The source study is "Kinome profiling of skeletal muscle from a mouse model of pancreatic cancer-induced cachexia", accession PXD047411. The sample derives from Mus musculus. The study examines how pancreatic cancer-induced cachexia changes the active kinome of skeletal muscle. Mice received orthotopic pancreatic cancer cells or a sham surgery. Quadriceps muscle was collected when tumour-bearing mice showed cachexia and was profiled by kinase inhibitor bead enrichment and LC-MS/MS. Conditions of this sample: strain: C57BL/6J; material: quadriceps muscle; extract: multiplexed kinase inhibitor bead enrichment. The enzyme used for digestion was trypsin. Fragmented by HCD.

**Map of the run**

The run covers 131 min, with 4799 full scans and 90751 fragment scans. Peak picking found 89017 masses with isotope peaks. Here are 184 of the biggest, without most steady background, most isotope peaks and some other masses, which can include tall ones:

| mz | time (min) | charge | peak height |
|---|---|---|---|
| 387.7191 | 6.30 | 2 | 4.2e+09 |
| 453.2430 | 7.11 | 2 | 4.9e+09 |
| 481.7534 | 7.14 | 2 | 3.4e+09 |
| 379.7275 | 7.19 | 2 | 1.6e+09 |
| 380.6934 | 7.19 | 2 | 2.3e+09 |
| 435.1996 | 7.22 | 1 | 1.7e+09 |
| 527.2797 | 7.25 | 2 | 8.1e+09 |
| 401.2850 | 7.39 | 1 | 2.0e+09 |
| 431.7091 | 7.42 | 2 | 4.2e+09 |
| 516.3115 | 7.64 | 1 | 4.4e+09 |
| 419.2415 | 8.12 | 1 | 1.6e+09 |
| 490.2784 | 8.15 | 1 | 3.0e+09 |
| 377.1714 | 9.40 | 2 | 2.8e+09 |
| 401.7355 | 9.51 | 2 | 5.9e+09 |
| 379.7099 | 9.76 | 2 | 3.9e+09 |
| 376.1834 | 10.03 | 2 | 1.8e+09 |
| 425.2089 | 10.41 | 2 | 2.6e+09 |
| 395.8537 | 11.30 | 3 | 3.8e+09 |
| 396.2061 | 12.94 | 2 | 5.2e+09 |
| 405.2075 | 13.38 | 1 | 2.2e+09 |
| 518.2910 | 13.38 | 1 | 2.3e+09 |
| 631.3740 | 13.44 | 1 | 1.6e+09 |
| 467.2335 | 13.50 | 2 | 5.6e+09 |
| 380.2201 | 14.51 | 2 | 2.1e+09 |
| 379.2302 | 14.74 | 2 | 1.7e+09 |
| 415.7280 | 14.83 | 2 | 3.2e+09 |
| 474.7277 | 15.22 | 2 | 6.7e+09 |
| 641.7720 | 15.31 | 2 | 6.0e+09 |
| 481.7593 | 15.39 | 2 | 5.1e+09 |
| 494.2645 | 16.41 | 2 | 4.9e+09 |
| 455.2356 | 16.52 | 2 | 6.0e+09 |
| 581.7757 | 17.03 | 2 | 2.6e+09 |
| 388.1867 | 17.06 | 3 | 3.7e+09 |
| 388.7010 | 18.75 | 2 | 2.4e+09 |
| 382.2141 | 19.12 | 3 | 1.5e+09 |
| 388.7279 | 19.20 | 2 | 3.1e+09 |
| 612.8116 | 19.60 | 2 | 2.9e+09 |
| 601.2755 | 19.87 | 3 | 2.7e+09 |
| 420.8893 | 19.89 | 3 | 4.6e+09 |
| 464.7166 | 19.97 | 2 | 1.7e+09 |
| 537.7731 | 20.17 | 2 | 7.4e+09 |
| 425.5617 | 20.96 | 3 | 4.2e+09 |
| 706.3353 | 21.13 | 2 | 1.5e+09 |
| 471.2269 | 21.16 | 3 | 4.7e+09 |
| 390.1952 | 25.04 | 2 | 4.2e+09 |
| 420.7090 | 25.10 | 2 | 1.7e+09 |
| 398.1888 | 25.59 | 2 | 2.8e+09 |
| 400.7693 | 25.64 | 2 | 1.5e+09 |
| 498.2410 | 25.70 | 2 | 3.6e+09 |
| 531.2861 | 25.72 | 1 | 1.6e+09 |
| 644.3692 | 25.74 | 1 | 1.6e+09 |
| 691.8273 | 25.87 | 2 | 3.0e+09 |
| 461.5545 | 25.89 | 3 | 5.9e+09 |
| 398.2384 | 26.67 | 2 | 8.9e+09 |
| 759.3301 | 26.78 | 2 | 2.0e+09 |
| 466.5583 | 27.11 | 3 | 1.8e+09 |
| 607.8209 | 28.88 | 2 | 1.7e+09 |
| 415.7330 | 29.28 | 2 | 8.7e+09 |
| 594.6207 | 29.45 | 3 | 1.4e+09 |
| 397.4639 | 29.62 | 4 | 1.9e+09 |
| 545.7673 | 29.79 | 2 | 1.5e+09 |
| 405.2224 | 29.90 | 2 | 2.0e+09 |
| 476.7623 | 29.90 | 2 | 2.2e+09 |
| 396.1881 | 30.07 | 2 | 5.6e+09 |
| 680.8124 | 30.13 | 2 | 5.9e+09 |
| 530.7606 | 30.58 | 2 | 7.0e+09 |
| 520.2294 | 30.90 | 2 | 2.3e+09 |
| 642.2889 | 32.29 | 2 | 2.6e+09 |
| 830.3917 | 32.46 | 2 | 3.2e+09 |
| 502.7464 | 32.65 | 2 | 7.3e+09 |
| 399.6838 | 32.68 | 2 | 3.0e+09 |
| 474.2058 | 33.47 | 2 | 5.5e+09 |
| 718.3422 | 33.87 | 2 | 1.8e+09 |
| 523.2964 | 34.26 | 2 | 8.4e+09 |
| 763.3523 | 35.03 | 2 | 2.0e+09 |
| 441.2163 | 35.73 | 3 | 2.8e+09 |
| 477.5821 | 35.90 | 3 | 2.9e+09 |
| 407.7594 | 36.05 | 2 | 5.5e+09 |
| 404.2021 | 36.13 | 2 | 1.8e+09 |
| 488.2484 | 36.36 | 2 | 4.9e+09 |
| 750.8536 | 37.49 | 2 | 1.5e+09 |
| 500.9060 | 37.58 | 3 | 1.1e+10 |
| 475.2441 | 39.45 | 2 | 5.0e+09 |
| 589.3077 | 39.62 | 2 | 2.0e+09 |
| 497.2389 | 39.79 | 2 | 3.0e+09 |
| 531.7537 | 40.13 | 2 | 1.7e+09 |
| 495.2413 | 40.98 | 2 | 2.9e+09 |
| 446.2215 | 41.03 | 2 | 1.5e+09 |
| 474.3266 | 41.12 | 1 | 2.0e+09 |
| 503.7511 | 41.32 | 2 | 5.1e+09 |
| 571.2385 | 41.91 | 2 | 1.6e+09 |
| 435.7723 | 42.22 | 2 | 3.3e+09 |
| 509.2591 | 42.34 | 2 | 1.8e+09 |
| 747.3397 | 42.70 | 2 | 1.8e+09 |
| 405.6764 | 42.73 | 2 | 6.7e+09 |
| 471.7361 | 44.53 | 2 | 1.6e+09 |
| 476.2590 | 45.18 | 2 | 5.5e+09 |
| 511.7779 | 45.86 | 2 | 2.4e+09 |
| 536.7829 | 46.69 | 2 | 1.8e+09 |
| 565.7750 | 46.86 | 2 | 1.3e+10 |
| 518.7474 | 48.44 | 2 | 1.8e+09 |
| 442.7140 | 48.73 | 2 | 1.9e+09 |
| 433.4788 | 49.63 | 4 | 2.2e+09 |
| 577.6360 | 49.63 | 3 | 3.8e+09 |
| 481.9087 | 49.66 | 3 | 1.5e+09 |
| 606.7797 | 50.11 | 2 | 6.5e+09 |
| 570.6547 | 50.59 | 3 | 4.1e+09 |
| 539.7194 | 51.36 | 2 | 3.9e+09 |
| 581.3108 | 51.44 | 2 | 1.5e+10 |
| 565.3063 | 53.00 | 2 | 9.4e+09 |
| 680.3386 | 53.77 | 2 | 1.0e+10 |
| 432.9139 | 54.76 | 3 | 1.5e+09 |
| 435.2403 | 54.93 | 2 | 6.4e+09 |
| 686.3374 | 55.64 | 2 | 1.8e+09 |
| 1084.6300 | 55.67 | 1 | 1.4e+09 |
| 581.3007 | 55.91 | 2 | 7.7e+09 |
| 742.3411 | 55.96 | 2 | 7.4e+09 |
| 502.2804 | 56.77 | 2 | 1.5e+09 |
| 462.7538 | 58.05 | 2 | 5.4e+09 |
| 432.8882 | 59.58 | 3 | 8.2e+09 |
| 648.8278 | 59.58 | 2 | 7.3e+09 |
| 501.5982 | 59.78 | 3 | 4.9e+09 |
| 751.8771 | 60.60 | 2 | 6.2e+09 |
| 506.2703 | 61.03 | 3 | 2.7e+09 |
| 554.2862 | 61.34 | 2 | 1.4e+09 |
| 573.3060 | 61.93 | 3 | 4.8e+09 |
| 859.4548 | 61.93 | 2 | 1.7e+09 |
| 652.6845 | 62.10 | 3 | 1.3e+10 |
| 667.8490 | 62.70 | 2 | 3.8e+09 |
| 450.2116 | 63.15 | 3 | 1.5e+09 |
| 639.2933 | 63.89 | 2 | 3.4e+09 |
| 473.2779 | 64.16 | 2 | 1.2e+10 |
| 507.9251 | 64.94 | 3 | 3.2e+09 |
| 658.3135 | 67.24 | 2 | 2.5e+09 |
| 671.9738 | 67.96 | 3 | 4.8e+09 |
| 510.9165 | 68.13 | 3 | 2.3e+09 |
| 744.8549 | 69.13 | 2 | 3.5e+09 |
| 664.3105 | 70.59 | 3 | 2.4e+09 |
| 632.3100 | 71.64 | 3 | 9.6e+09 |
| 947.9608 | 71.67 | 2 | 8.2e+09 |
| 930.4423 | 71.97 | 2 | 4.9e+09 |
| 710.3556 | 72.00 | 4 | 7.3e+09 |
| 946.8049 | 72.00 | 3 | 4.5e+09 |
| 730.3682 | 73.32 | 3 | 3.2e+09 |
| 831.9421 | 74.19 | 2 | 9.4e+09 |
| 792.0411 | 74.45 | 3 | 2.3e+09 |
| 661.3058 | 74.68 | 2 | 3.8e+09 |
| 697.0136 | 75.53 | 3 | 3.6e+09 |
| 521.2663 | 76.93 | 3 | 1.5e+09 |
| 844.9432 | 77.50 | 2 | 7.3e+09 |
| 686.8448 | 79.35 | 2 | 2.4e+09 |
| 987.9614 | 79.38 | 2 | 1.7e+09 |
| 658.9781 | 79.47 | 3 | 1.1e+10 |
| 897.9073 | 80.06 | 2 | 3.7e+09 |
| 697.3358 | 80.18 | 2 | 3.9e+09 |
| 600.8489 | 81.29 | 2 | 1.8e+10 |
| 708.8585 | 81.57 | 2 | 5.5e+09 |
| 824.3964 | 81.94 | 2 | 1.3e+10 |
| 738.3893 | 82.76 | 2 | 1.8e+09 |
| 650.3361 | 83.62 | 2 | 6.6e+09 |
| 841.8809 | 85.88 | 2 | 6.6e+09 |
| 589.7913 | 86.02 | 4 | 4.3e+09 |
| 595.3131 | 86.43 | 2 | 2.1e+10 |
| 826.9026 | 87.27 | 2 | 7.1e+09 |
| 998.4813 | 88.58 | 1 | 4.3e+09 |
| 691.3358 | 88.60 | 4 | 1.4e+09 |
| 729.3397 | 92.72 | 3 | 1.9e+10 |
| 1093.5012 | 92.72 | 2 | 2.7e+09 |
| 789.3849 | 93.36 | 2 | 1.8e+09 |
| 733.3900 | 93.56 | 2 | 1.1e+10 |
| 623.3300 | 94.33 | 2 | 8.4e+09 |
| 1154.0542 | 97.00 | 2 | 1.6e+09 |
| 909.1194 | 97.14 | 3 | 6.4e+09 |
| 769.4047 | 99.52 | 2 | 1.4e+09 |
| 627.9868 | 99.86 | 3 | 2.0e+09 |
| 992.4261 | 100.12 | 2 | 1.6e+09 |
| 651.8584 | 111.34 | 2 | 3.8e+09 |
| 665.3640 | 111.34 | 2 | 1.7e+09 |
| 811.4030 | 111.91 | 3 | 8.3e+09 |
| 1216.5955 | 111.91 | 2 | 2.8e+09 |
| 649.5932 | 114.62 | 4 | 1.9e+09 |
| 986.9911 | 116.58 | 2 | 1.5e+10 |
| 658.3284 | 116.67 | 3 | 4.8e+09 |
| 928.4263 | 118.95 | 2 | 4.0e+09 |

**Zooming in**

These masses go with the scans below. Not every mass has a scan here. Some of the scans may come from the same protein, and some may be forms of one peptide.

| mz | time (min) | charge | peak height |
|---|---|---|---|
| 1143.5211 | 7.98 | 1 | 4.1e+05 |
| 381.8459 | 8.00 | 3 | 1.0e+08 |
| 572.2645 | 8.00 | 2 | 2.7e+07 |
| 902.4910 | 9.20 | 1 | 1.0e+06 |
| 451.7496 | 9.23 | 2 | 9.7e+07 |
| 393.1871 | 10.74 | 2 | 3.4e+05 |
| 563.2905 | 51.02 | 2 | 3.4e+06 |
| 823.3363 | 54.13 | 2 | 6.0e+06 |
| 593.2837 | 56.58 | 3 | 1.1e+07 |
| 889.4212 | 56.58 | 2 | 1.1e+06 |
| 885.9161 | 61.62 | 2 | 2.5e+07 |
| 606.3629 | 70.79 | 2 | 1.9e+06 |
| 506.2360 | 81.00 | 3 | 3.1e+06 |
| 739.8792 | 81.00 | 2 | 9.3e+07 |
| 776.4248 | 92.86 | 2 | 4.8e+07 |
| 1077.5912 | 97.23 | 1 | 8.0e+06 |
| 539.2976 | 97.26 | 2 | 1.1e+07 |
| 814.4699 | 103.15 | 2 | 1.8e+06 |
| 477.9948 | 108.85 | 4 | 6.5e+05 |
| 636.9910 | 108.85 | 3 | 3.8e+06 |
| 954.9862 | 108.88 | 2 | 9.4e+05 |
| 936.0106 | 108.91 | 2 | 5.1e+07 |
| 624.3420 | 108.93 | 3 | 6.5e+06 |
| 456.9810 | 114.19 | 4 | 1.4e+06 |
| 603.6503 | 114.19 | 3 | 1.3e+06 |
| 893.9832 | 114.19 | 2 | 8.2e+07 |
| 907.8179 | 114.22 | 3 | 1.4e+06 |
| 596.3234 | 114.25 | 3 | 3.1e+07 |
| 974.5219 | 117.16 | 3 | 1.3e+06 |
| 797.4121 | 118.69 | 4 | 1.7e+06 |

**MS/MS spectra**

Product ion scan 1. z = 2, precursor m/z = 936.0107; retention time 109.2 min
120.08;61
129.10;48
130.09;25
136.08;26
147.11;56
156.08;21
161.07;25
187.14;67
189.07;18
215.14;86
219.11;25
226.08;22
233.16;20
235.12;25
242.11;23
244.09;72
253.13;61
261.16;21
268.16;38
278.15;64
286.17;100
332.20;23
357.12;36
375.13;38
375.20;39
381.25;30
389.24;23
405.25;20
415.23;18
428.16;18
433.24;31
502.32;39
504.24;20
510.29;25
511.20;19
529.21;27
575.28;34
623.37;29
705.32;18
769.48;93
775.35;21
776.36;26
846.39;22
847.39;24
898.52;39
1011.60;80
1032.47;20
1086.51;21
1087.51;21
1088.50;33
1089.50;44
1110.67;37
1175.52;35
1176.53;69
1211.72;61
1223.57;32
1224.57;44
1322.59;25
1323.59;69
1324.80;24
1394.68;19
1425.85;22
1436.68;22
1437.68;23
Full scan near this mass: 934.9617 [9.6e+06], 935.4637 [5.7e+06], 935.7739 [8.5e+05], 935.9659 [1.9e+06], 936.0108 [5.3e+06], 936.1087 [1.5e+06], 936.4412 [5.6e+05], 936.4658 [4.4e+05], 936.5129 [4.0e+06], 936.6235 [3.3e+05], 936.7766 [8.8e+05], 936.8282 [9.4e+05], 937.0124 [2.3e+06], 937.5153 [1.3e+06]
What each peak is: 147.11 is y1, 389.24 is y3, 502.32 is y4, 769.48 is y7, 898.52 is y8, 1011.60 is y9, 1110.67 is y10, 1211.72 is y11, 1324.80 is y12, 1425.85 is y13, 244.09 is b2, 375.13 is b3, 129.10 is y1-H2O, 130.09 is y1-NH3, 226.08 is b2-H2O, 357.12 is b3-H2O, 428.16 is b4-H2O, 529.21 is b5-H2O, 268.16 is PAV internal, 286.17 is ATL internal, 381.25 is PAVI internal, 623.37 is PAVIIE internal
Potential peptides:
1) ENMATLTVLEPAVIIEK	0.99

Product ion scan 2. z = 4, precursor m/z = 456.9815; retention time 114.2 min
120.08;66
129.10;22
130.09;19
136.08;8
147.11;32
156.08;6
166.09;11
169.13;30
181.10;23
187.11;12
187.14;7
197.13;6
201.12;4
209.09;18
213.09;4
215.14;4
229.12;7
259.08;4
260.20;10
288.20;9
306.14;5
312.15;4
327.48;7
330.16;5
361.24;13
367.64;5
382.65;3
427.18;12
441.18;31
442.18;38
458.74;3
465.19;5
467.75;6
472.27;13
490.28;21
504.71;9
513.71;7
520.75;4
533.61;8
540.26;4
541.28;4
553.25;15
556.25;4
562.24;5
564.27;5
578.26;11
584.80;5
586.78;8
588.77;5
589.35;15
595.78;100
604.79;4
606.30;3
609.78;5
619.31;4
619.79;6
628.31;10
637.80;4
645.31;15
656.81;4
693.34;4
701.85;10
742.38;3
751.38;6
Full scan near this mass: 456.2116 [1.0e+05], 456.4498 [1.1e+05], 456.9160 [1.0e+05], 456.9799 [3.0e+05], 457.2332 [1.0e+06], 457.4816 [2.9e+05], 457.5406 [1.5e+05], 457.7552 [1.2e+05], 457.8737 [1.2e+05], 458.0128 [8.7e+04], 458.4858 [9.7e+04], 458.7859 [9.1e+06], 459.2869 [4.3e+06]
What each peak is: none
Potential peptides: not identified

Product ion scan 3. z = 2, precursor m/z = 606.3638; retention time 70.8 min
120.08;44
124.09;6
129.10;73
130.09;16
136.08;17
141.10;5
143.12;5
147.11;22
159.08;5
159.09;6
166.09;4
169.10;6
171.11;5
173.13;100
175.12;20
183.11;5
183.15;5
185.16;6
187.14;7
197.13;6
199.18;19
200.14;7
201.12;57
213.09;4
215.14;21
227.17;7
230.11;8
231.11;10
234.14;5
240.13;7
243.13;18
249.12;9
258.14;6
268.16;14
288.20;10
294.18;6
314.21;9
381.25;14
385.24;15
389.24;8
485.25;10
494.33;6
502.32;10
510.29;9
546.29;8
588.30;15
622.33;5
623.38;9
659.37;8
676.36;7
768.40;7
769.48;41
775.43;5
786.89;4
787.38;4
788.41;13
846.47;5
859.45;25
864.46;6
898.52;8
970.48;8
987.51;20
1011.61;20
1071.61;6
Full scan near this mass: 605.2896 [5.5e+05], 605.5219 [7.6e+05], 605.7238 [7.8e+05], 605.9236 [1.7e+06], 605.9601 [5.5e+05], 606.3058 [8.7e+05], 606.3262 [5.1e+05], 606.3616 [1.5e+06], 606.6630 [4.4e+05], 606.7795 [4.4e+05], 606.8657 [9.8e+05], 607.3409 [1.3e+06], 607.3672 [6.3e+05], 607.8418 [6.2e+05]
Against scan 1, this peptide measures about 659.29 Da lighter. Shared peaks include scan 1's y1, y3, y4, y7, y8 and y9.
What each peak is: 147.11 is y1, 389.24 is y3, 502.32 is y4, 769.48 is y7, 385.24 is y7++, 898.52 is y8, 1011.61 is y9, 201.12 is b2, 314.21 is b3, 129.10 is y1-H2O, 130.09 is y1-NH3, 258.14 is y2-H2O, 183.11 is b2-H2O, 173.13 is a2, 268.16 is PAV internal, 381.25 is PAVI internal, 494.33 is PAVII internal, 623.38 is PAVIIE internal
Potential peptides:
1) TVLEPAVIIEK	0.99

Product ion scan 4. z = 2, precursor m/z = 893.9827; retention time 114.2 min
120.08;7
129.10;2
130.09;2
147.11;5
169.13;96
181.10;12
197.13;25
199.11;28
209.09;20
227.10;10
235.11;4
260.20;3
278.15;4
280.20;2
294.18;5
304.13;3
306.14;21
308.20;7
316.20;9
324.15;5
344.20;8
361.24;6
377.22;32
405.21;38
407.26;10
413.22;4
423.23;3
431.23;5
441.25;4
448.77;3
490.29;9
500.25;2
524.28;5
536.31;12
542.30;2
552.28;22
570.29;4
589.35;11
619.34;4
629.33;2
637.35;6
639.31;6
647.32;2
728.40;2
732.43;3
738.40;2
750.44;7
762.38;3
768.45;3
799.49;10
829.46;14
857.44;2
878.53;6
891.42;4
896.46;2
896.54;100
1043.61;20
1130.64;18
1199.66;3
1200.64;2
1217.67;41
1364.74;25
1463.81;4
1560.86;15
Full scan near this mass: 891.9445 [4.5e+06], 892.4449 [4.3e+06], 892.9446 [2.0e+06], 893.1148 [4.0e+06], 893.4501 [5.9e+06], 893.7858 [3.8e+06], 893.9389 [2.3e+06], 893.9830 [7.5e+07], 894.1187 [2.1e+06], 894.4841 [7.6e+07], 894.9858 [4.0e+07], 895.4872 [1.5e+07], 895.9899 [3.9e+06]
What each peak is: 147.11 is y1, 260.20 is y2, 361.24 is y3, 490.29 is y4, 589.35 is y5, 799.49 is y7, 896.54 is y8, 448.77 is y8++, 1043.61 is y9, 1130.64 is y10, 1217.67 is y11, 1364.74 is y12, 1463.81 is y13, 1560.86 is y14, 829.46 is y15++, 227.10 is b2, 324.15 is b3, 423.23 is b4, 570.29 is b5, 891.42 is b8, 129.10 is y1-H2O, 130.09 is y1-NH3, 878.53 is y8-H2O, 1199.66 is y11-H2O, 1200.64 is y11-NH3, 209.09 is b2-H2O, 306.14 is b3-H2O, 405.21 is b4-H2O, 552.28 is b5-H2O, 639.31 is b6-H2O, 199.11 is a2, 542.30 is a5, 169.13 is PV-CO internal, 197.13 is PV internal, 235.11 is FS internal, 294.18 is PPV internal, 308.20 is PPI internal, 344.20 is PVF internal, 407.26 is PPIV internal, 431.23 is PVFS internal, 441.25 is PPVF internal, 536.31 is PPIVE internal, 637.35 is PPIVET internal, 120.08 is F immonium
Potential peptides:
1) EPPVFSSFPPIVETLK	0.99

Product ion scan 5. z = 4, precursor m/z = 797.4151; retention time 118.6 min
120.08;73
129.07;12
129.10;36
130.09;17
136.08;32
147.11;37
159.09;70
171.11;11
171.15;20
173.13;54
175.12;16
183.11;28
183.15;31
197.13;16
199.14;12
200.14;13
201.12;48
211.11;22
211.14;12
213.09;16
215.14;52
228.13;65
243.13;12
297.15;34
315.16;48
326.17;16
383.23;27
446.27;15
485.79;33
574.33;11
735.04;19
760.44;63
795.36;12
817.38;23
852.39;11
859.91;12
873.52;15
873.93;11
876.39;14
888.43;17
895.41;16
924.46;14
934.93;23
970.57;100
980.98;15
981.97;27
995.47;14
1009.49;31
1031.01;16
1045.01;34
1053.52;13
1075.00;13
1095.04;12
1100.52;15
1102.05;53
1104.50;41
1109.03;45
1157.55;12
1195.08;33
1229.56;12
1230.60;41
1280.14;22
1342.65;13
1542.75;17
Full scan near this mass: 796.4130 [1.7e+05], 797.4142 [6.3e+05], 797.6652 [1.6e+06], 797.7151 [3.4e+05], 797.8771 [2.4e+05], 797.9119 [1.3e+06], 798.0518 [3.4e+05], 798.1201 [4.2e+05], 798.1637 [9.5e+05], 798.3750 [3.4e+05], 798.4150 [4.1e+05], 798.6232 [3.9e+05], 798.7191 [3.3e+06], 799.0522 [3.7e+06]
What each peak is: 147.11 is y1, 446.27 is y3, 574.33 is y4, 760.44 is y6, 873.52 is y7, 970.57 is y8, 485.79 is y8++, 1053.52 is y19++, 1102.05 is y20++, 1195.08 is y22++, 1230.60 is y23++, 1280.14 is y24++, 228.13 is b2, 315.16 is b3, 129.10 is y1-H2O, 130.09 is y1-NH3, 888.43 is y16-NH3++, 1009.49 is y18-NH3++, 1045.01 is y19-NH3++, 211.11 is b2-NH3, 297.15 is b3-H2O, 200.14 is a2, 129.07 is AG internal, 171.11 is VA internal, 171.15 is VV-CO internal, 173.13 is SL-CO internal, 183.11 is SL-H2O internal, 183.15 is PI-CO internal, 197.13 is LT-H2O internal, 199.14 is VV internal, 201.12 is SL internal, 211.14 is PI internal, 215.14 is LT internal, 243.13 is EL internal, 159.09 is W immonium
Potential peptides:
1) LNSLTVVAGEPAELQASIEGAQPISVQWLK + a potassium ion in place of a proton (+37.956 Da) (site open)	0.40

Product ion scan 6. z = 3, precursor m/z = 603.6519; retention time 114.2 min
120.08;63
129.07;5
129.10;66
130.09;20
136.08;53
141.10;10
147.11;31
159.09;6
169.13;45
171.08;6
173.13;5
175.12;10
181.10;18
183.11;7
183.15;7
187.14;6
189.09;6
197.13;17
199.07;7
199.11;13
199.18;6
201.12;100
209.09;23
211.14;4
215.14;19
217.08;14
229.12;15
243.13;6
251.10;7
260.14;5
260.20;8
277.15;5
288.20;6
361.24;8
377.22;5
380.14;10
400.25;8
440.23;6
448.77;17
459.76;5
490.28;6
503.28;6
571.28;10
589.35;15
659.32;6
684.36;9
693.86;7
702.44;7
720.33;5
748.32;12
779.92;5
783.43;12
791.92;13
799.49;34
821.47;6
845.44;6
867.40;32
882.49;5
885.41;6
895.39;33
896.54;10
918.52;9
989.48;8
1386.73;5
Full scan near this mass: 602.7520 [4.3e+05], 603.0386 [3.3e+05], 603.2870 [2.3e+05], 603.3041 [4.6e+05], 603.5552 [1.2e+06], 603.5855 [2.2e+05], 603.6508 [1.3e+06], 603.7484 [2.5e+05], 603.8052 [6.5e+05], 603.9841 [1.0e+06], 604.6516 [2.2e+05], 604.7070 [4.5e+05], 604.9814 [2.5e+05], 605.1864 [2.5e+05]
What each peak is: none
Potential peptides: not identified

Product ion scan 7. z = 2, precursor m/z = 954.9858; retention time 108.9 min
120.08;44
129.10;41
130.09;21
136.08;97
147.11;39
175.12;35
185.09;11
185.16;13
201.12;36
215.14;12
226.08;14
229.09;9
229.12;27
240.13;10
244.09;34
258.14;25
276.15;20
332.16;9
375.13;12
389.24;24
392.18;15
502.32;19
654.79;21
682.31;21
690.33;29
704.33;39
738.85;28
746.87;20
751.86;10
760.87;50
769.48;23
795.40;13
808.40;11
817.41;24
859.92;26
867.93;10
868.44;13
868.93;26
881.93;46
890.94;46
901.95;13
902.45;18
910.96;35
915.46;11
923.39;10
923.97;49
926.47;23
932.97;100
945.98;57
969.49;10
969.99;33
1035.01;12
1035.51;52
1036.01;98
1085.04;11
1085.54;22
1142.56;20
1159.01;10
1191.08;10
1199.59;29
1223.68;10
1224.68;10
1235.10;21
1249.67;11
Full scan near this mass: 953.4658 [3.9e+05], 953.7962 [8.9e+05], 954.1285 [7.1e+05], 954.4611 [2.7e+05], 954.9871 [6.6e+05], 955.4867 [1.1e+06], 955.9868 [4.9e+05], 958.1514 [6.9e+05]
Relative to scan 1, this peptide measures about 37.95 Da heavier. Shared peaks include scan 1's b2, b3, y1, y3, y4 and y7. Moved by the same mass: scan 1's y11 to 1249.67.
What each peak is: 147.11 is y1, 276.15 is y2, 389.24 is y3, 502.32 is y4, 769.48 is y7, 1249.67 is y11, 244.09 is b2, 375.13 is b3, 129.10 is y1-H2O, 130.09 is y1-NH3, 258.14 is y2-H2O, 226.08 is b2-H2O, 945.98 is precursor-H2O++
Potential peptides:
1) ENMATLTVLEPAVIIEK with a potassium ion in place of a proton (+37.956 Da) (unlocalised)	0.90

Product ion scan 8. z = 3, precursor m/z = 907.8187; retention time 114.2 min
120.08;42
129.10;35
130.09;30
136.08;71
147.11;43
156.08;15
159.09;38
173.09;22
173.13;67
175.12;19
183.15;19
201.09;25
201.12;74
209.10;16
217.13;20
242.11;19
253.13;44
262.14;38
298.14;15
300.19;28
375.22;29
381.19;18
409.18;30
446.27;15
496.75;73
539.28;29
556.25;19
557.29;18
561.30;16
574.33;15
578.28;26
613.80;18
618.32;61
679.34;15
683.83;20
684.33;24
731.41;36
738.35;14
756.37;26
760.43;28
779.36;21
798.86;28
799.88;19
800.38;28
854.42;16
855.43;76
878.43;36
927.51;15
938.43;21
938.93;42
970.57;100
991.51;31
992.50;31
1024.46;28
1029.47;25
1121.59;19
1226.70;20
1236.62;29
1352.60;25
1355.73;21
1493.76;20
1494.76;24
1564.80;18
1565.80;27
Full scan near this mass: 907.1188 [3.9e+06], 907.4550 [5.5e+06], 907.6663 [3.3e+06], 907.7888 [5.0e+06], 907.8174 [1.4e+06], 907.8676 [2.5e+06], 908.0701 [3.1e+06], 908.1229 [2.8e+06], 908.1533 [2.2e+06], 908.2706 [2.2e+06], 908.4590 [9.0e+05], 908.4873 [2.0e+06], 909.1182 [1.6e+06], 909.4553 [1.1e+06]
What each peak is: 147.11 is y1, 446.27 is y3, 574.33 is y4, 760.43 is y6, 970.57 is y8, 1355.73 is y12, 201.12 is b2, 300.19 is b3, 557.29 is b6, 854.42 is b9, 129.10 is y1-H2O, 130.09 is y1-NH3, 539.28 is b6-H2O, 173.13 is a2, 298.14 is EPA internal, 159.09 is W immonium
Potential peptides:
1) TVVAGEPAELQASIEGAQPISVQWLK	0.90

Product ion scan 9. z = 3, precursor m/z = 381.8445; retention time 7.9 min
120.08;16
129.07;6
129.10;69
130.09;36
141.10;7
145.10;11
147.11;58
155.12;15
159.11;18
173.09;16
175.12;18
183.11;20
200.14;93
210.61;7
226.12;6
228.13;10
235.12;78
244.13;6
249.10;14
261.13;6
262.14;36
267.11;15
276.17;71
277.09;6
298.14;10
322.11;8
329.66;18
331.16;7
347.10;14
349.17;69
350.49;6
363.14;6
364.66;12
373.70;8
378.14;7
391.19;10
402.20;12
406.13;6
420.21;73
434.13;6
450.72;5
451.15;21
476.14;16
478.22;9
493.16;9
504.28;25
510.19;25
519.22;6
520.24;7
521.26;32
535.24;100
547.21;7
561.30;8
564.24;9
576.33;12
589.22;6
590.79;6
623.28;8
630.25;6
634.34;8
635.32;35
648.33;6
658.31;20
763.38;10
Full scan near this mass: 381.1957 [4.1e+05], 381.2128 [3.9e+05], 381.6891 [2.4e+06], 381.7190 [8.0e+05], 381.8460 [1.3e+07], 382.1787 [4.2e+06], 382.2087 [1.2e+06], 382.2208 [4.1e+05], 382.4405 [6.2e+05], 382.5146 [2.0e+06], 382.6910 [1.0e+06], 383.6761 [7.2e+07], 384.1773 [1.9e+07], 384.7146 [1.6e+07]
What each peak is: 147.11 is y1, 262.14 is y2, 349.17 is y3, 420.21 is y4, 210.61 is y4++, 521.26 is y5, 261.13 is y5++, 634.34 is y6, 763.38 is y7, 450.72 is y8++, 510.19 is b4, 623.28 is b5, 129.10 is y1-H2O, 130.09 is y1-NH3, 244.13 is y2-H2O, 331.16 is y3-H2O, 402.20 is y4-H2O, 363.14 is b3-H2O, 493.16 is b4-NH3
Potential peptides:
1) NEHELTASDK	0.99

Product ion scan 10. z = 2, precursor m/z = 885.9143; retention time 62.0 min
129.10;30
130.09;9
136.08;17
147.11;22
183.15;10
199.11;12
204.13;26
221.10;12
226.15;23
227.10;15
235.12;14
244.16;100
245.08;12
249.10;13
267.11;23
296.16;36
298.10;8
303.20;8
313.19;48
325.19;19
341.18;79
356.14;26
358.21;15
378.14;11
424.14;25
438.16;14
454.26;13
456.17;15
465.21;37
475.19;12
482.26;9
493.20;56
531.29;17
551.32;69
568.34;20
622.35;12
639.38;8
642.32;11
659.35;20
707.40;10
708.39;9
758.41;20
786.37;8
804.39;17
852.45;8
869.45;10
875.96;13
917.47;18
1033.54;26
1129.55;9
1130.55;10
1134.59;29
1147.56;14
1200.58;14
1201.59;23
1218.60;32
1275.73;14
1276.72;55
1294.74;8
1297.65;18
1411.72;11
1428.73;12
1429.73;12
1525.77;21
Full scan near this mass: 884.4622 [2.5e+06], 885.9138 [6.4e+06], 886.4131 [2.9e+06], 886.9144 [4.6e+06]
What each peak is: 147.11 is y1, 204.13 is y2, 303.20 is y3, 531.29 is y5, 659.35 is y6, 758.41 is y7, 1033.54 is y9, 1134.59 is y10, 1297.65 is y11, 245.08 is b2, 129.10 is y1-H2O, 130.09 is y1-NH3, 642.32 is y6-NH3, 298.10 is b3-H2O, 456.17 is b5-H2O, 136.08 is Y immonium
Potential peptides:
1) EDAGTYTFQVQNNVGK	0.99

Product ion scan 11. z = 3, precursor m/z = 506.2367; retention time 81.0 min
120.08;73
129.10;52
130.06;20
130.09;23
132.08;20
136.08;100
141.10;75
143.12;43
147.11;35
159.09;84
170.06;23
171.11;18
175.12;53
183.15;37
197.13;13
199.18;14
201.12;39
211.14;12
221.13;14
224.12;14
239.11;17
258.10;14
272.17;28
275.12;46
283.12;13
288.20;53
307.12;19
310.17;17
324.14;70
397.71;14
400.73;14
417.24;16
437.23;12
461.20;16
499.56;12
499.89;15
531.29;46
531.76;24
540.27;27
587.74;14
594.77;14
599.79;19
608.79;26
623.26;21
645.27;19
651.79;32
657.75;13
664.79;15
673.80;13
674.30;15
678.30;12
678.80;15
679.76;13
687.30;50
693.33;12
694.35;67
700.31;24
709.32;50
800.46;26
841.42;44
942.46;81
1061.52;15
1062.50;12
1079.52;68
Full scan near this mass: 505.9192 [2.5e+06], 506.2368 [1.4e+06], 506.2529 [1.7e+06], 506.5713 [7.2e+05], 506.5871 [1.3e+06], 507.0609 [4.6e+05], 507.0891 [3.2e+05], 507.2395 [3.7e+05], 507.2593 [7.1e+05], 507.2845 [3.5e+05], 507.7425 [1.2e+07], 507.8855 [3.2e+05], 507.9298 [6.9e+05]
What each peak is: 147.11 is y1, 310.17 is y2, 594.77 is y9++, 673.80 is y11++, 709.32 is y12++, 171.11 is b2, 129.10 is y1-H2O, 130.09 is y1-NH3, 664.79 is y11-H2O++, 700.31 is y12-H2O++, 143.12 is a2, 136.08 is Y immonium, 159.09 is W immonium, 674.30 is y11++ M+1
Potential peptides:
1) VAGTPELSVEWYK with a calcium ion in place of two protons (+37.947 Da) (unlocalised)	0.40

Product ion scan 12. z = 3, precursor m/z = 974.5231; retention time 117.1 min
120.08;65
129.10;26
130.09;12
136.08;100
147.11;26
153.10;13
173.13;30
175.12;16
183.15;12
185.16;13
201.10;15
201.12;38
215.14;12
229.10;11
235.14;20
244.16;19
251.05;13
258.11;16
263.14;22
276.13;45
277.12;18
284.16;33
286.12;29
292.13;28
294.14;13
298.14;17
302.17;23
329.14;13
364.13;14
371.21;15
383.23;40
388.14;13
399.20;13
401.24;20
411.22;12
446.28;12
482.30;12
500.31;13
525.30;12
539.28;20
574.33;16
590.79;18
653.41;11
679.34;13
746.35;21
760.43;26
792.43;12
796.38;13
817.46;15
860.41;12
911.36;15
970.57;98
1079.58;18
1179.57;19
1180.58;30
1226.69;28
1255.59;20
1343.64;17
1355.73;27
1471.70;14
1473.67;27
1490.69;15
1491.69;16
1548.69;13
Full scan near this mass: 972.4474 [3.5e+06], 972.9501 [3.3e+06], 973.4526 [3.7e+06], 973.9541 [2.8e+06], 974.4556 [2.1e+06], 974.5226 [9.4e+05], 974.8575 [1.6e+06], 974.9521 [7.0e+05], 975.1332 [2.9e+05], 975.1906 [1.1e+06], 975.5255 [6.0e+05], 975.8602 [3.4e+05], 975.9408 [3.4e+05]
Against scan 8, this peptide measures about 200.11 Da heavier. The peaks in common include scan 8's y1, y3, y4, y6, y8 and y12. Shifted by that mass: that scan's b2 to 401.24 (b4 here), b3 to 500.31 (b5 here).
What each peak is: 147.11 is y1, 446.28 is y3, 574.33 is y4, 760.43 is y6, 970.57 is y8, 1226.69 is y11, 1355.73 is y12, 201.12 is b2, 302.17 is b3, 401.24 is b4, 500.31 is b5, 129.10 is y1-H2O, 130.09 is y1-NH3, 284.16 is b3-H2O, 383.23 is b4-H2O, 482.30 is b5-H2O, 173.13 is a2, 258.11 is AGE internal, 298.14 is EPA internal, 411.22 is PAEL internal, 525.30 is PISVQ internal, 539.28 is PAELQ internal
Potential peptides:
1) SLTVVAGEPAELQASIEGAQPISVQWLK	0.90

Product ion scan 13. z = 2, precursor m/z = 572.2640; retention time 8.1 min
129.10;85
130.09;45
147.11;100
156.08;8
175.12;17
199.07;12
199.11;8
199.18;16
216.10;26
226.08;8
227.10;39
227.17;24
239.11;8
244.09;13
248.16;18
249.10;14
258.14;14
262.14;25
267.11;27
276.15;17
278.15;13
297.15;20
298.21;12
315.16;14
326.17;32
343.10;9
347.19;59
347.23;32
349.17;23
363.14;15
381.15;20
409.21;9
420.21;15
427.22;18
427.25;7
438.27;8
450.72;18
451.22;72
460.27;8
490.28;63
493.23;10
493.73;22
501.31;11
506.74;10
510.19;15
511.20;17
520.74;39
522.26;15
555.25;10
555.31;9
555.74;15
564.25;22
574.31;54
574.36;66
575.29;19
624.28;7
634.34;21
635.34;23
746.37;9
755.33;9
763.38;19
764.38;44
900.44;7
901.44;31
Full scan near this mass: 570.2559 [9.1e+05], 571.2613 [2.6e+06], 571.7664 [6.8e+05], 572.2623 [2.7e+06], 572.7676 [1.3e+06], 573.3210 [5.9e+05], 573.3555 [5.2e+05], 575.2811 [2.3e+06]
Same neutral mass as scan 9, in a different charge state and at about the same time. Recurring here: scan 9's b4, y1, y2, y3, y4, y6, y7 and y8++.
What each peak is: 147.11 is y1, 262.14 is y2, 349.17 is y3, 420.21 is y4, 634.34 is y6, 763.38 is y7, 900.44 is y8, 450.72 is y8++, 244.09 is b2, 381.15 is b3, 510.19 is b4, 129.10 is y1-H2O, 130.09 is y1-NH3, 226.08 is b2-H2O, 363.14 is b3-H2O, 216.10 is a2
Potential peptides:
1) NEHELTASDK	0.99

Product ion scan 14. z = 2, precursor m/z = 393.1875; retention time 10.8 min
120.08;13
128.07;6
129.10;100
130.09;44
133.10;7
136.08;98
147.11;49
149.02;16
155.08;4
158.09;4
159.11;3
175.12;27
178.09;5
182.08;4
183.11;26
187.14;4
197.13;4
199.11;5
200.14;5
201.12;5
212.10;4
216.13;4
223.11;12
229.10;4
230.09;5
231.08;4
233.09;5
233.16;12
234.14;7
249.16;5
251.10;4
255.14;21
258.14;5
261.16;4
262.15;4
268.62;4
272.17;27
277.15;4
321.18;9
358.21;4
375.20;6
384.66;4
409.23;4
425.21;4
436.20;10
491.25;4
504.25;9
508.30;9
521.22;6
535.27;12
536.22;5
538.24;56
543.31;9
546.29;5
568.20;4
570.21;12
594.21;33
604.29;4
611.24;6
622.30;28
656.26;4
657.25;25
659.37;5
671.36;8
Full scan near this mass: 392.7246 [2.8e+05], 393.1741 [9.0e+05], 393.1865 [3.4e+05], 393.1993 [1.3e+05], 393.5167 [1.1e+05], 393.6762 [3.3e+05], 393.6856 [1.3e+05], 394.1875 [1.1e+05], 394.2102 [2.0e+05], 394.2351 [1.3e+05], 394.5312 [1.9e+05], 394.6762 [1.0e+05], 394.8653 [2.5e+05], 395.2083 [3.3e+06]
What each peak is: 147.11 is y1, 234.14 is y2, 321.18 is y3, 436.20 is y4, 535.27 is y5, 622.30 is y6, 251.10 is b2, 129.10 is y1-H2O, 130.09 is y1-NH3, 216.13 is y2-H2O, 604.29 is y6-H2O, 233.09 is b2-H2O, 223.11 is a2, 136.08 is Y immonium
Potential peptides:
1) YSVDSSK	0.99

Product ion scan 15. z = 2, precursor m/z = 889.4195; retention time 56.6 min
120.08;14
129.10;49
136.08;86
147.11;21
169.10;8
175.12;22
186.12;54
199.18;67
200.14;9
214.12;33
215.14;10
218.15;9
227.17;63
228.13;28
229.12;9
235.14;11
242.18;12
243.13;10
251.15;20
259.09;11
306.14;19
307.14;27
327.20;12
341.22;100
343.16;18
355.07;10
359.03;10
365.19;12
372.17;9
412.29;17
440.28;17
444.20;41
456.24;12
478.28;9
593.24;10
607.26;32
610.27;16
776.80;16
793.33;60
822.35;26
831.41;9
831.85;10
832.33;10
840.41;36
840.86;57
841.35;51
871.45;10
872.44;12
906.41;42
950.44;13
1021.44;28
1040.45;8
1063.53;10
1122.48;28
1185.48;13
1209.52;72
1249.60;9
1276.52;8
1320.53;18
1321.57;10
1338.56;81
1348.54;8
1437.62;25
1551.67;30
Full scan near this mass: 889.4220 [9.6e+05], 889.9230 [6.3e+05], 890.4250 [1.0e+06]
What each peak is: 147.11 is y1, 307.14 is y2, 444.20 is y3, 607.26 is y4, 793.33 is y6, 906.41 is y7, 1021.44 is y8, 1122.48 is y9, 1209.52 is y10, 1338.56 is y11, 1437.62 is y12, 1551.67 is y13, 227.17 is b2, 341.22 is b3, 440.28 is b4, 129.10 is y1-H2O, 199.18 is a2, 412.29 is a4, 186.12 is NV-CO internal, 200.14 is LN-CO internal, 214.12 is NV internal, 228.13 is LN internal, 229.12 is VE internal, 327.20 is LNV internal, 343.16 is NVE internal, 456.24 is LNVE internal, 136.08 is Y immonium
Potential peptides:
1) ILNVESTDIGEYHC[+57.0215]K	0.99

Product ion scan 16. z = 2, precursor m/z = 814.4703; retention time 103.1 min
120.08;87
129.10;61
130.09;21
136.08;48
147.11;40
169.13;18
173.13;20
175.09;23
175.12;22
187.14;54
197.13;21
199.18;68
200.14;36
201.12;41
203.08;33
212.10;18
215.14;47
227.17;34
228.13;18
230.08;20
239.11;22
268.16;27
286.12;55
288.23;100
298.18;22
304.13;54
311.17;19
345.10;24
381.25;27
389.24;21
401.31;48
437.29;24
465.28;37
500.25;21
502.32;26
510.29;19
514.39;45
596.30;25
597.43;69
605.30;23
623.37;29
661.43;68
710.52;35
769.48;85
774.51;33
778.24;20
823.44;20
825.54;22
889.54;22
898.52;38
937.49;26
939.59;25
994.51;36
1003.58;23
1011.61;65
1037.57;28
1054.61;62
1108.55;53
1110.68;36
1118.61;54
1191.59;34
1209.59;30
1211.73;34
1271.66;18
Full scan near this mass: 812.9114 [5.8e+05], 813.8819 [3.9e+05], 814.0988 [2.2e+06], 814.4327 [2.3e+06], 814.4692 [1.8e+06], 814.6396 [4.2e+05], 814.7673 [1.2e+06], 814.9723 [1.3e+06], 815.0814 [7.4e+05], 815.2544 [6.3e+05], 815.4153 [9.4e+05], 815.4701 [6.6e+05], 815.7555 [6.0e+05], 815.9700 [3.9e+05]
Relative to scan 1, the neutral mass is about 243.08 Da lighter. Recurring here: scan 1's y1, y3, y4, y7, y8, y9, y10 and y11.
What each peak is: 147.11 is y1, 389.24 is y3, 502.32 is y4, 769.48 is y7, 898.52 is y8, 1011.61 is y9, 1110.68 is y10, 1211.73 is y11, 203.08 is b2, 304.13 is b3, 129.10 is y1-H2O, 130.09 is y1-NH3, 286.12 is b3-H2O, 500.25 is b5-H2O, 175.09 is a2, 268.16 is PAV internal, 381.25 is PAVI internal, 623.37 is PAVIIE internal
Potential peptides:
1) MATLTVLEPAVIIEK	0.99

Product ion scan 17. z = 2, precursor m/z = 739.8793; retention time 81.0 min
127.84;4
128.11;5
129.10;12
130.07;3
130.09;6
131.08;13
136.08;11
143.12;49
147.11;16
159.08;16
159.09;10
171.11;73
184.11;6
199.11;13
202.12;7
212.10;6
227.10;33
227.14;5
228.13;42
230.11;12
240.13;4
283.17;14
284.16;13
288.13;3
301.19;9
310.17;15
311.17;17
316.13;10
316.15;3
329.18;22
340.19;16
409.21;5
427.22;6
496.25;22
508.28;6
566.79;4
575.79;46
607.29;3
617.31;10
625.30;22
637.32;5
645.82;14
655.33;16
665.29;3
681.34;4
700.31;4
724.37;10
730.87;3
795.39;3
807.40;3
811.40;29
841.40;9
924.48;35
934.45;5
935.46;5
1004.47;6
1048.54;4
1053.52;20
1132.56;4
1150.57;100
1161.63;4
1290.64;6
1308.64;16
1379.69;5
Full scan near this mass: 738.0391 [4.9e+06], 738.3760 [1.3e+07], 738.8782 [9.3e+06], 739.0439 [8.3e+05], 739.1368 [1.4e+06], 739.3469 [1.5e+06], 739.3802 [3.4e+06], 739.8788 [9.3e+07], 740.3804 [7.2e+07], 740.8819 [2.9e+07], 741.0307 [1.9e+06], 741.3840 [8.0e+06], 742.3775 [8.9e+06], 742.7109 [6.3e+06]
What each peak is: 147.11 is y1, 310.17 is y2, 496.25 is y3, 625.30 is y4, 724.37 is y5, 811.40 is y6, 924.48 is y7, 1053.52 is y8, 1150.57 is y9, 575.79 is y9++, 1308.64 is y11, 1379.69 is y12, 171.11 is b2, 228.13 is b3, 329.18 is b4, 129.10 is y1-H2O, 130.09 is y1-NH3, 607.29 is y4-H2O, 1132.56 is y9-H2O, 566.79 is y9-H2O++, 617.31 is y10-H2O++, 1290.64 is y11-H2O, 645.82 is y11-H2O++, 681.34 is y12-H2O++, 311.17 is b4-H2O, 143.12 is a2, 301.19 is a4, 730.87 is precursor-H2O++, 131.08 is GT-CO internal, 159.08 is GT internal, 199.11 is TP internal, 212.10 is AGT-H2O internal, 227.10 is PE internal, 230.11 is AGT internal, 288.13 is EW-CO internal, 316.13 is EW internal, 316.15 is SVE internal, 340.19 is PEL internal, 427.22 is PELS internal, 655.33 is PELSVE internal, 136.08 is Y immonium, 159.09 is W immonium
Potential peptides:
1) VAGTPELSVEWYK	0.99

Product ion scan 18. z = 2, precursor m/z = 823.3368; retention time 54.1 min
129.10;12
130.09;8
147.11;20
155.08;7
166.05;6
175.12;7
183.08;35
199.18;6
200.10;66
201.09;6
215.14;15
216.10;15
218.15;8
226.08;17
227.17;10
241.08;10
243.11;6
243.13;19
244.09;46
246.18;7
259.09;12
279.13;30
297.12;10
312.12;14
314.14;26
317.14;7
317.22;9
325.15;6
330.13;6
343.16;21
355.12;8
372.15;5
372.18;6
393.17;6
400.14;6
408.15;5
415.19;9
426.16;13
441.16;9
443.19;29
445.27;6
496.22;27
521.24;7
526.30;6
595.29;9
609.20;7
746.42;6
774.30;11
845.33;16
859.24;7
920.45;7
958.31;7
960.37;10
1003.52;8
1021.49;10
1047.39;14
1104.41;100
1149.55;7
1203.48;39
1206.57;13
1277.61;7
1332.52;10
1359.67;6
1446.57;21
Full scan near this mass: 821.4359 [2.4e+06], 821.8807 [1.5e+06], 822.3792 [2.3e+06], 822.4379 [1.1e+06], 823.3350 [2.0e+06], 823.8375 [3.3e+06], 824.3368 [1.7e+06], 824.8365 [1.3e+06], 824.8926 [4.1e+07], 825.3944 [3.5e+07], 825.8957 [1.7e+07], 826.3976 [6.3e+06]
What each peak is: none
Potential peptides: not identified

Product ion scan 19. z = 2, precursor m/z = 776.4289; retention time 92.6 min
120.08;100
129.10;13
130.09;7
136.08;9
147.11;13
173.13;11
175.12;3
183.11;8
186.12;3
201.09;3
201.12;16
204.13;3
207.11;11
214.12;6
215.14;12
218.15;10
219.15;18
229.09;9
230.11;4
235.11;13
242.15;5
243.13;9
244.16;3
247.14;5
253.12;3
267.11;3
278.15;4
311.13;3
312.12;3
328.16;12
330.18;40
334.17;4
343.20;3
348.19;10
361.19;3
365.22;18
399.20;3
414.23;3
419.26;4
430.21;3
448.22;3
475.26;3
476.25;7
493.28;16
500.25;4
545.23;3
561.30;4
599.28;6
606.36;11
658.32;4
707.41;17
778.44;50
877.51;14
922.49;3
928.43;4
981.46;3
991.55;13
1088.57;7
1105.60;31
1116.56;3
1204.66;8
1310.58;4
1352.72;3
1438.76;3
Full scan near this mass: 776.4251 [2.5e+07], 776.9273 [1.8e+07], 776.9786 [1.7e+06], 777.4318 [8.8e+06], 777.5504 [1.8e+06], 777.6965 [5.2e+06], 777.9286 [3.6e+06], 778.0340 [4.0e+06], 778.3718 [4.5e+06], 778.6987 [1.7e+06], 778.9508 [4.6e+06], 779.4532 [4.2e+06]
What each peak is: 147.11 is y1, 218.15 is y2, 365.22 is y3, 493.28 is y4, 606.36 is y5, 707.41 is y6, 778.44 is y7, 877.51 is y8, 991.55 is y9, 1105.60 is y10, 1204.66 is y11, 1438.76 is y13, 201.12 is b2, 348.19 is b3, 561.30 is b5, 129.10 is y1-H2O, 130.09 is y1-NH3, 475.26 is y4-H2O, 476.25 is y4-NH3, 1088.57 is y10-NH3, 183.11 is b2-H2O, 330.18 is b3-H2O, 658.32 is b6-NH3, 173.13 is a2, 186.12 is VN-CO internal, 207.11 is SF-CO internal, 214.12 is VN internal, 215.14 is TL internal, 219.15 is FV-CO internal, 229.09 is NN internal, 235.11 is SF internal, 242.15 is LQ internal, 247.14 is FV internal, 328.16 is VNN internal, 334.17 is SFV internal, 343.20 is TLQ internal, 361.19 is FVN internal, 399.20 is NNVA internal, 414.23 is ATLQ internal, 448.22 is SFVN internal, 120.08 is F immonium
Potential peptides:
1) ISFVNNVATLQFAK	0.99

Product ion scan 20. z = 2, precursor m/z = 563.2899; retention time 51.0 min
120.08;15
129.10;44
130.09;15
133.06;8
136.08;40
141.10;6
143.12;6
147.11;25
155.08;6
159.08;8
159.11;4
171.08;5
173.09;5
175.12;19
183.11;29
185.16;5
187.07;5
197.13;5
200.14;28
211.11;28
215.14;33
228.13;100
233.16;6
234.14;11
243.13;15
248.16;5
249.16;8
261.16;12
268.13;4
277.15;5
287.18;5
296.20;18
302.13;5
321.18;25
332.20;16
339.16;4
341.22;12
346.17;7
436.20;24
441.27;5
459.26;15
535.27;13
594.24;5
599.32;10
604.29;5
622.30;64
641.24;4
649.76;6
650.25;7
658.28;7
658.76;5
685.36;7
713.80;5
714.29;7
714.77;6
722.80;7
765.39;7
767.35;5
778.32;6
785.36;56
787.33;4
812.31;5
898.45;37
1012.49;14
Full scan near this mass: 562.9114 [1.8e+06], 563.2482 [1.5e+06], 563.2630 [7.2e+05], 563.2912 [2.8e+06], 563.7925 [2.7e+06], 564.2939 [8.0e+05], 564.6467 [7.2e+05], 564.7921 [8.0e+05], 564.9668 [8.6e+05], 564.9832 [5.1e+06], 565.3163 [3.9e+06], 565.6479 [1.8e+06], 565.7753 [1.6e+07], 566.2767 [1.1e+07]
Relative to scan 14, the neutral mass is about 340.20 Da heavier. Recurring here: scan 14's y1, y2, y3, y4, y5 and y6.
What each peak is: 147.11 is y1, 234.14 is y2, 321.18 is y3, 436.20 is y4, 535.27 is y5, 622.30 is y6, 785.36 is y7, 898.45 is y8, 1012.49 is y9, 228.13 is b2, 341.22 is b3, 129.10 is y1-H2O, 130.09 is y1-NH3, 604.29 is y6-H2O, 767.35 is y7-H2O, 211.11 is b2-NH3, 200.14 is a2, 249.16 is LY-CO internal, 277.15 is LY internal, 302.13 is SVD internal, 136.08 is Y immonium
Potential peptides:
1) LNLYSVDSSK	0.99

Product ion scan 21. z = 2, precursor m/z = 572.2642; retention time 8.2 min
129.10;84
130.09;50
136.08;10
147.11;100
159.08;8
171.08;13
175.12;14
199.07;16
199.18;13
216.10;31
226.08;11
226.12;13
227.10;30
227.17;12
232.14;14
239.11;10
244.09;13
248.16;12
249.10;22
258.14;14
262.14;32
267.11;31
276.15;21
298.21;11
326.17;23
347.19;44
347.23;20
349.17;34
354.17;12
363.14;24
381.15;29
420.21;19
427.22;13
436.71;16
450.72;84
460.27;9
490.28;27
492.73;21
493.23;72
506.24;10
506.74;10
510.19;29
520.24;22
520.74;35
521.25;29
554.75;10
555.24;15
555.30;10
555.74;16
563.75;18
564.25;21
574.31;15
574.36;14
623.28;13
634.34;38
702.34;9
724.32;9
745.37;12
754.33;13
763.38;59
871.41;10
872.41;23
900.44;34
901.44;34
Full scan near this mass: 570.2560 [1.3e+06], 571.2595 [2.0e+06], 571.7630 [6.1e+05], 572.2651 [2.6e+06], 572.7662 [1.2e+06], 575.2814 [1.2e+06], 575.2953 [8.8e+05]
The same precursor as scan 13 and at about the same time. Shared peaks include that scan's y1, y2, y3, y4, y6, y7, y8 and y8++.
What each peak is: 147.11 is y1, 262.14 is y2, 349.17 is y3, 420.21 is y4, 521.25 is y5, 634.34 is y6, 763.38 is y7, 900.44 is y8, 450.72 is y8++, 244.09 is b2, 381.15 is b3, 510.19 is b4, 623.28 is b5, 724.32 is b6, 129.10 is y1-H2O, 130.09 is y1-NH3, 745.37 is y7-H2O, 506.24 is y9-H2O++, 226.08 is b2-H2O, 363.14 is b3-H2O, 216.10 is a2, 563.75 is precursor-NH3++, 159.08 is AS internal, 239.11 is EH-CO internal, 249.10 is EH-H2O internal, 267.11 is EH internal, 506.74 is y9-H2O++ M+1, 564.25 is precursor-NH3++ M+1, 901.44 is y8 M+1
Potential peptides:
1) NEHELTASDK	0.99

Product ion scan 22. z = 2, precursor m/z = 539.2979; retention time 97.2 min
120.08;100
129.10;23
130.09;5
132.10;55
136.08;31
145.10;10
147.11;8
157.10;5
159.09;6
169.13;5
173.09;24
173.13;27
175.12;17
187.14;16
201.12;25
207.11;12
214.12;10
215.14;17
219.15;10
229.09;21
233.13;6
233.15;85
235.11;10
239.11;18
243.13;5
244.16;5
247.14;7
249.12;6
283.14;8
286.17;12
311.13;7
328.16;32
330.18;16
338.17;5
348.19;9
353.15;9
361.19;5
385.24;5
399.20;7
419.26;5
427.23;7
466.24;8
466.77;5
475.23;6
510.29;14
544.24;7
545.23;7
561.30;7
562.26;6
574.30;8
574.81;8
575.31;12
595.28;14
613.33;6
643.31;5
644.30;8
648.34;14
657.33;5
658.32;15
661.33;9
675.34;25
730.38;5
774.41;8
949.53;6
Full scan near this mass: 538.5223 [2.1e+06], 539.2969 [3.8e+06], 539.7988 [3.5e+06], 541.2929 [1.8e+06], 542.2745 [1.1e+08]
Compared with scan 19, the neutral mass is about 474.26 Da lighter. The peaks in common include scan 19's b2, b3 and b5. Moved by the same mass: that scan's y5 to 132.10 (y1 here), y6 to 233.15 (y2 here).
What each peak is: 132.10 is y1, 233.15 is y2, 201.12 is b2, 348.19 is b3, 561.30 is b5, 675.34 is b6, 774.41 is b7, 215.14 is y2-H2O, 286.17 is y3-H2O, 385.24 is y4-H2O, 613.33 is y6-H2O, 330.18 is b3-H2O, 657.33 is b6-H2O, 658.32 is b6-NH3, 173.13 is a2, 145.10 is AT-CO internal, 173.09 is AT internal, 207.11 is SF-CO internal, 214.12 is VN internal, 219.15 is FV-CO internal, 229.09 is NN internal, 235.11 is SF internal, 247.14 is FV internal, 328.16 is VNN internal, 361.19 is FVN internal, 399.20 is NNVA internal, 427.23 is VNNV internal, 475.23 is FVNN internal, 120.08 is F immonium
Potential peptides:
1) ISFVNNVATL	0.99

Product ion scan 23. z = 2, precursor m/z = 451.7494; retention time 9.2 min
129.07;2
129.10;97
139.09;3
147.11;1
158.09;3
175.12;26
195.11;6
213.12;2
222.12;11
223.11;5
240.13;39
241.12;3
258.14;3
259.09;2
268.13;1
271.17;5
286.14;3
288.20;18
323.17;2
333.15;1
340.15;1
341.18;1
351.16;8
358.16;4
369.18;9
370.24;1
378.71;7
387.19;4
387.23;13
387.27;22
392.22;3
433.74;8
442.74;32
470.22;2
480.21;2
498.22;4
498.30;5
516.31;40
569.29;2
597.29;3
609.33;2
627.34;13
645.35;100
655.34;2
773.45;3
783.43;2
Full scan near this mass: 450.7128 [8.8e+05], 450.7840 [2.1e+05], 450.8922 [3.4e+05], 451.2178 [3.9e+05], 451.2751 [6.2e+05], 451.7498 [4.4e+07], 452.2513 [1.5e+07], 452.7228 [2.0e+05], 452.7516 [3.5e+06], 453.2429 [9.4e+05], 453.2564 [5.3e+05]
What each peak is: 175.12 is y1, 288.20 is y2, 387.27 is y3, 516.31 is y4, 645.35 is y5, 773.45 is y6, 387.23 is y6++, 258.14 is b2, 387.19 is b3, 158.09 is y1-NH3, 271.17 is y2-NH3, 370.24 is y3-NH3, 498.30 is y4-H2O, 627.34 is y5-H2O, 378.71 is y6-NH3++, 240.13 is b2-H2O, 241.12 is b2-NH3, 369.18 is b3-H2O, 498.22 is b4-H2O, 597.29 is b5-H2O, 442.74 is precursor-H2O++, 259.09 is EE internal, 340.15 is EEV-H2O internal, 358.16 is EEV internal
Potential peptides:
1) EKEEVIR	0.99

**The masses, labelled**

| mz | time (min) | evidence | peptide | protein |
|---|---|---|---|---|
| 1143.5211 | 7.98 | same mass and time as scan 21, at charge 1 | NEHELTASDK | Ttn |
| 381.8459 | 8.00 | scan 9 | NEHELTASDK | Ttn |
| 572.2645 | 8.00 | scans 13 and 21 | NEHELTASDK | Ttn |
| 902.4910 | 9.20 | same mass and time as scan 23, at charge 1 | EKEEVIR | Ttn |
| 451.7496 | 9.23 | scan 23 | EKEEVIR | Ttn |
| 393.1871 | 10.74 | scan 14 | YSVDSSK | Ttn |
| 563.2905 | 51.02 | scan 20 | LNLYSVDSSK | Ttn |
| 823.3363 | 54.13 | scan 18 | unknown | - |
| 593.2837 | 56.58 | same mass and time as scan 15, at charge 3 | ILNVESTDIGEYHC[+57.0215]K | Ttn |
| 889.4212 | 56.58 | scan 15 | ILNVESTDIGEYHC[+57.0215]K | Ttn |
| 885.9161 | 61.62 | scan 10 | EDAGTYTFQVQNNVGK | Ttn |
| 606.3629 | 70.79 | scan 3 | TVLEPAVIIEK | Ttn |
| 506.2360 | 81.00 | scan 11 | VAGTPELSVEWYK, carrying a calcium ion in place of two protons (+37.947 Da) at an undetermined site (only a guess) | Ttn, if the peptide is right |
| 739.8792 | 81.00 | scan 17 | VAGTPELSVEWYK | Ttn |
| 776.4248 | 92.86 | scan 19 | ISFVNNVATLQFAK | Ttn |
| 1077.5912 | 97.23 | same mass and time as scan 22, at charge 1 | ISFVNNVATL | Ttn |
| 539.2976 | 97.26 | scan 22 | ISFVNNVATL | Ttn |
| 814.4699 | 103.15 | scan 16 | MATLTVLEPAVIIEK | Ttn |
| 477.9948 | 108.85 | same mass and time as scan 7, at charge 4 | ENMATLTVLEPAVIIEK, carrying a potassium ion in place of a proton (+37.956 Da) at an undetermined site | Ttn |
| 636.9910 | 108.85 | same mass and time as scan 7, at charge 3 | ENMATLTVLEPAVIIEK with a potassium ion in place of a proton (+37.956 Da) (unlocalised) | Ttn |
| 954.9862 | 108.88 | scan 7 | ENMATLTVLEPAVIIEK + a potassium ion in place of a proton (+37.956 Da) (site open) | Ttn |
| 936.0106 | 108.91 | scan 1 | ENMATLTVLEPAVIIEK | Ttn |
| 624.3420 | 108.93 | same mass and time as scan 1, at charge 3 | ENMATLTVLEPAVIIEK | Ttn |
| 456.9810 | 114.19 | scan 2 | unknown | - |
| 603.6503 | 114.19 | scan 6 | unknown | - |
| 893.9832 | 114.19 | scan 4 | EPPVFSSFPPIVETLK | Ttn |
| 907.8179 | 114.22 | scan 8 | TVVAGEPAELQASIEGAQPISVQWLK | Ttn |
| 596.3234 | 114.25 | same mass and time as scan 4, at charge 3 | EPPVFSSFPPIVETLK | Ttn |
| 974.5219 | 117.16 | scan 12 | SLTVVAGEPAELQASIEGAQPISVQWLK | Ttn |
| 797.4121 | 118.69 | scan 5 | LNSLTVVAGEPAELQASIEGAQPISVQWLK + a potassium ion in place of a proton (+37.956 Da) (site open) (only a guess) | Ttn, if the peptide is right |

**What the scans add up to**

- Scans 1, 3, 4, 7, 8, 9, 10, 12, 13, 14, 15, 16, 17, 19, 20, 21, 22 and 23: 15 peptides of Titin (Ttn, A2ASS6). These scans cover residues 6275-6284, 6348-6357, 6403-6418, 6464-6478, 6506-6540, 6547-6560, 6581-6597, 6615-6627 and 6657-6672 of its 35213 residues. Scans 5 and 11 may belong here too.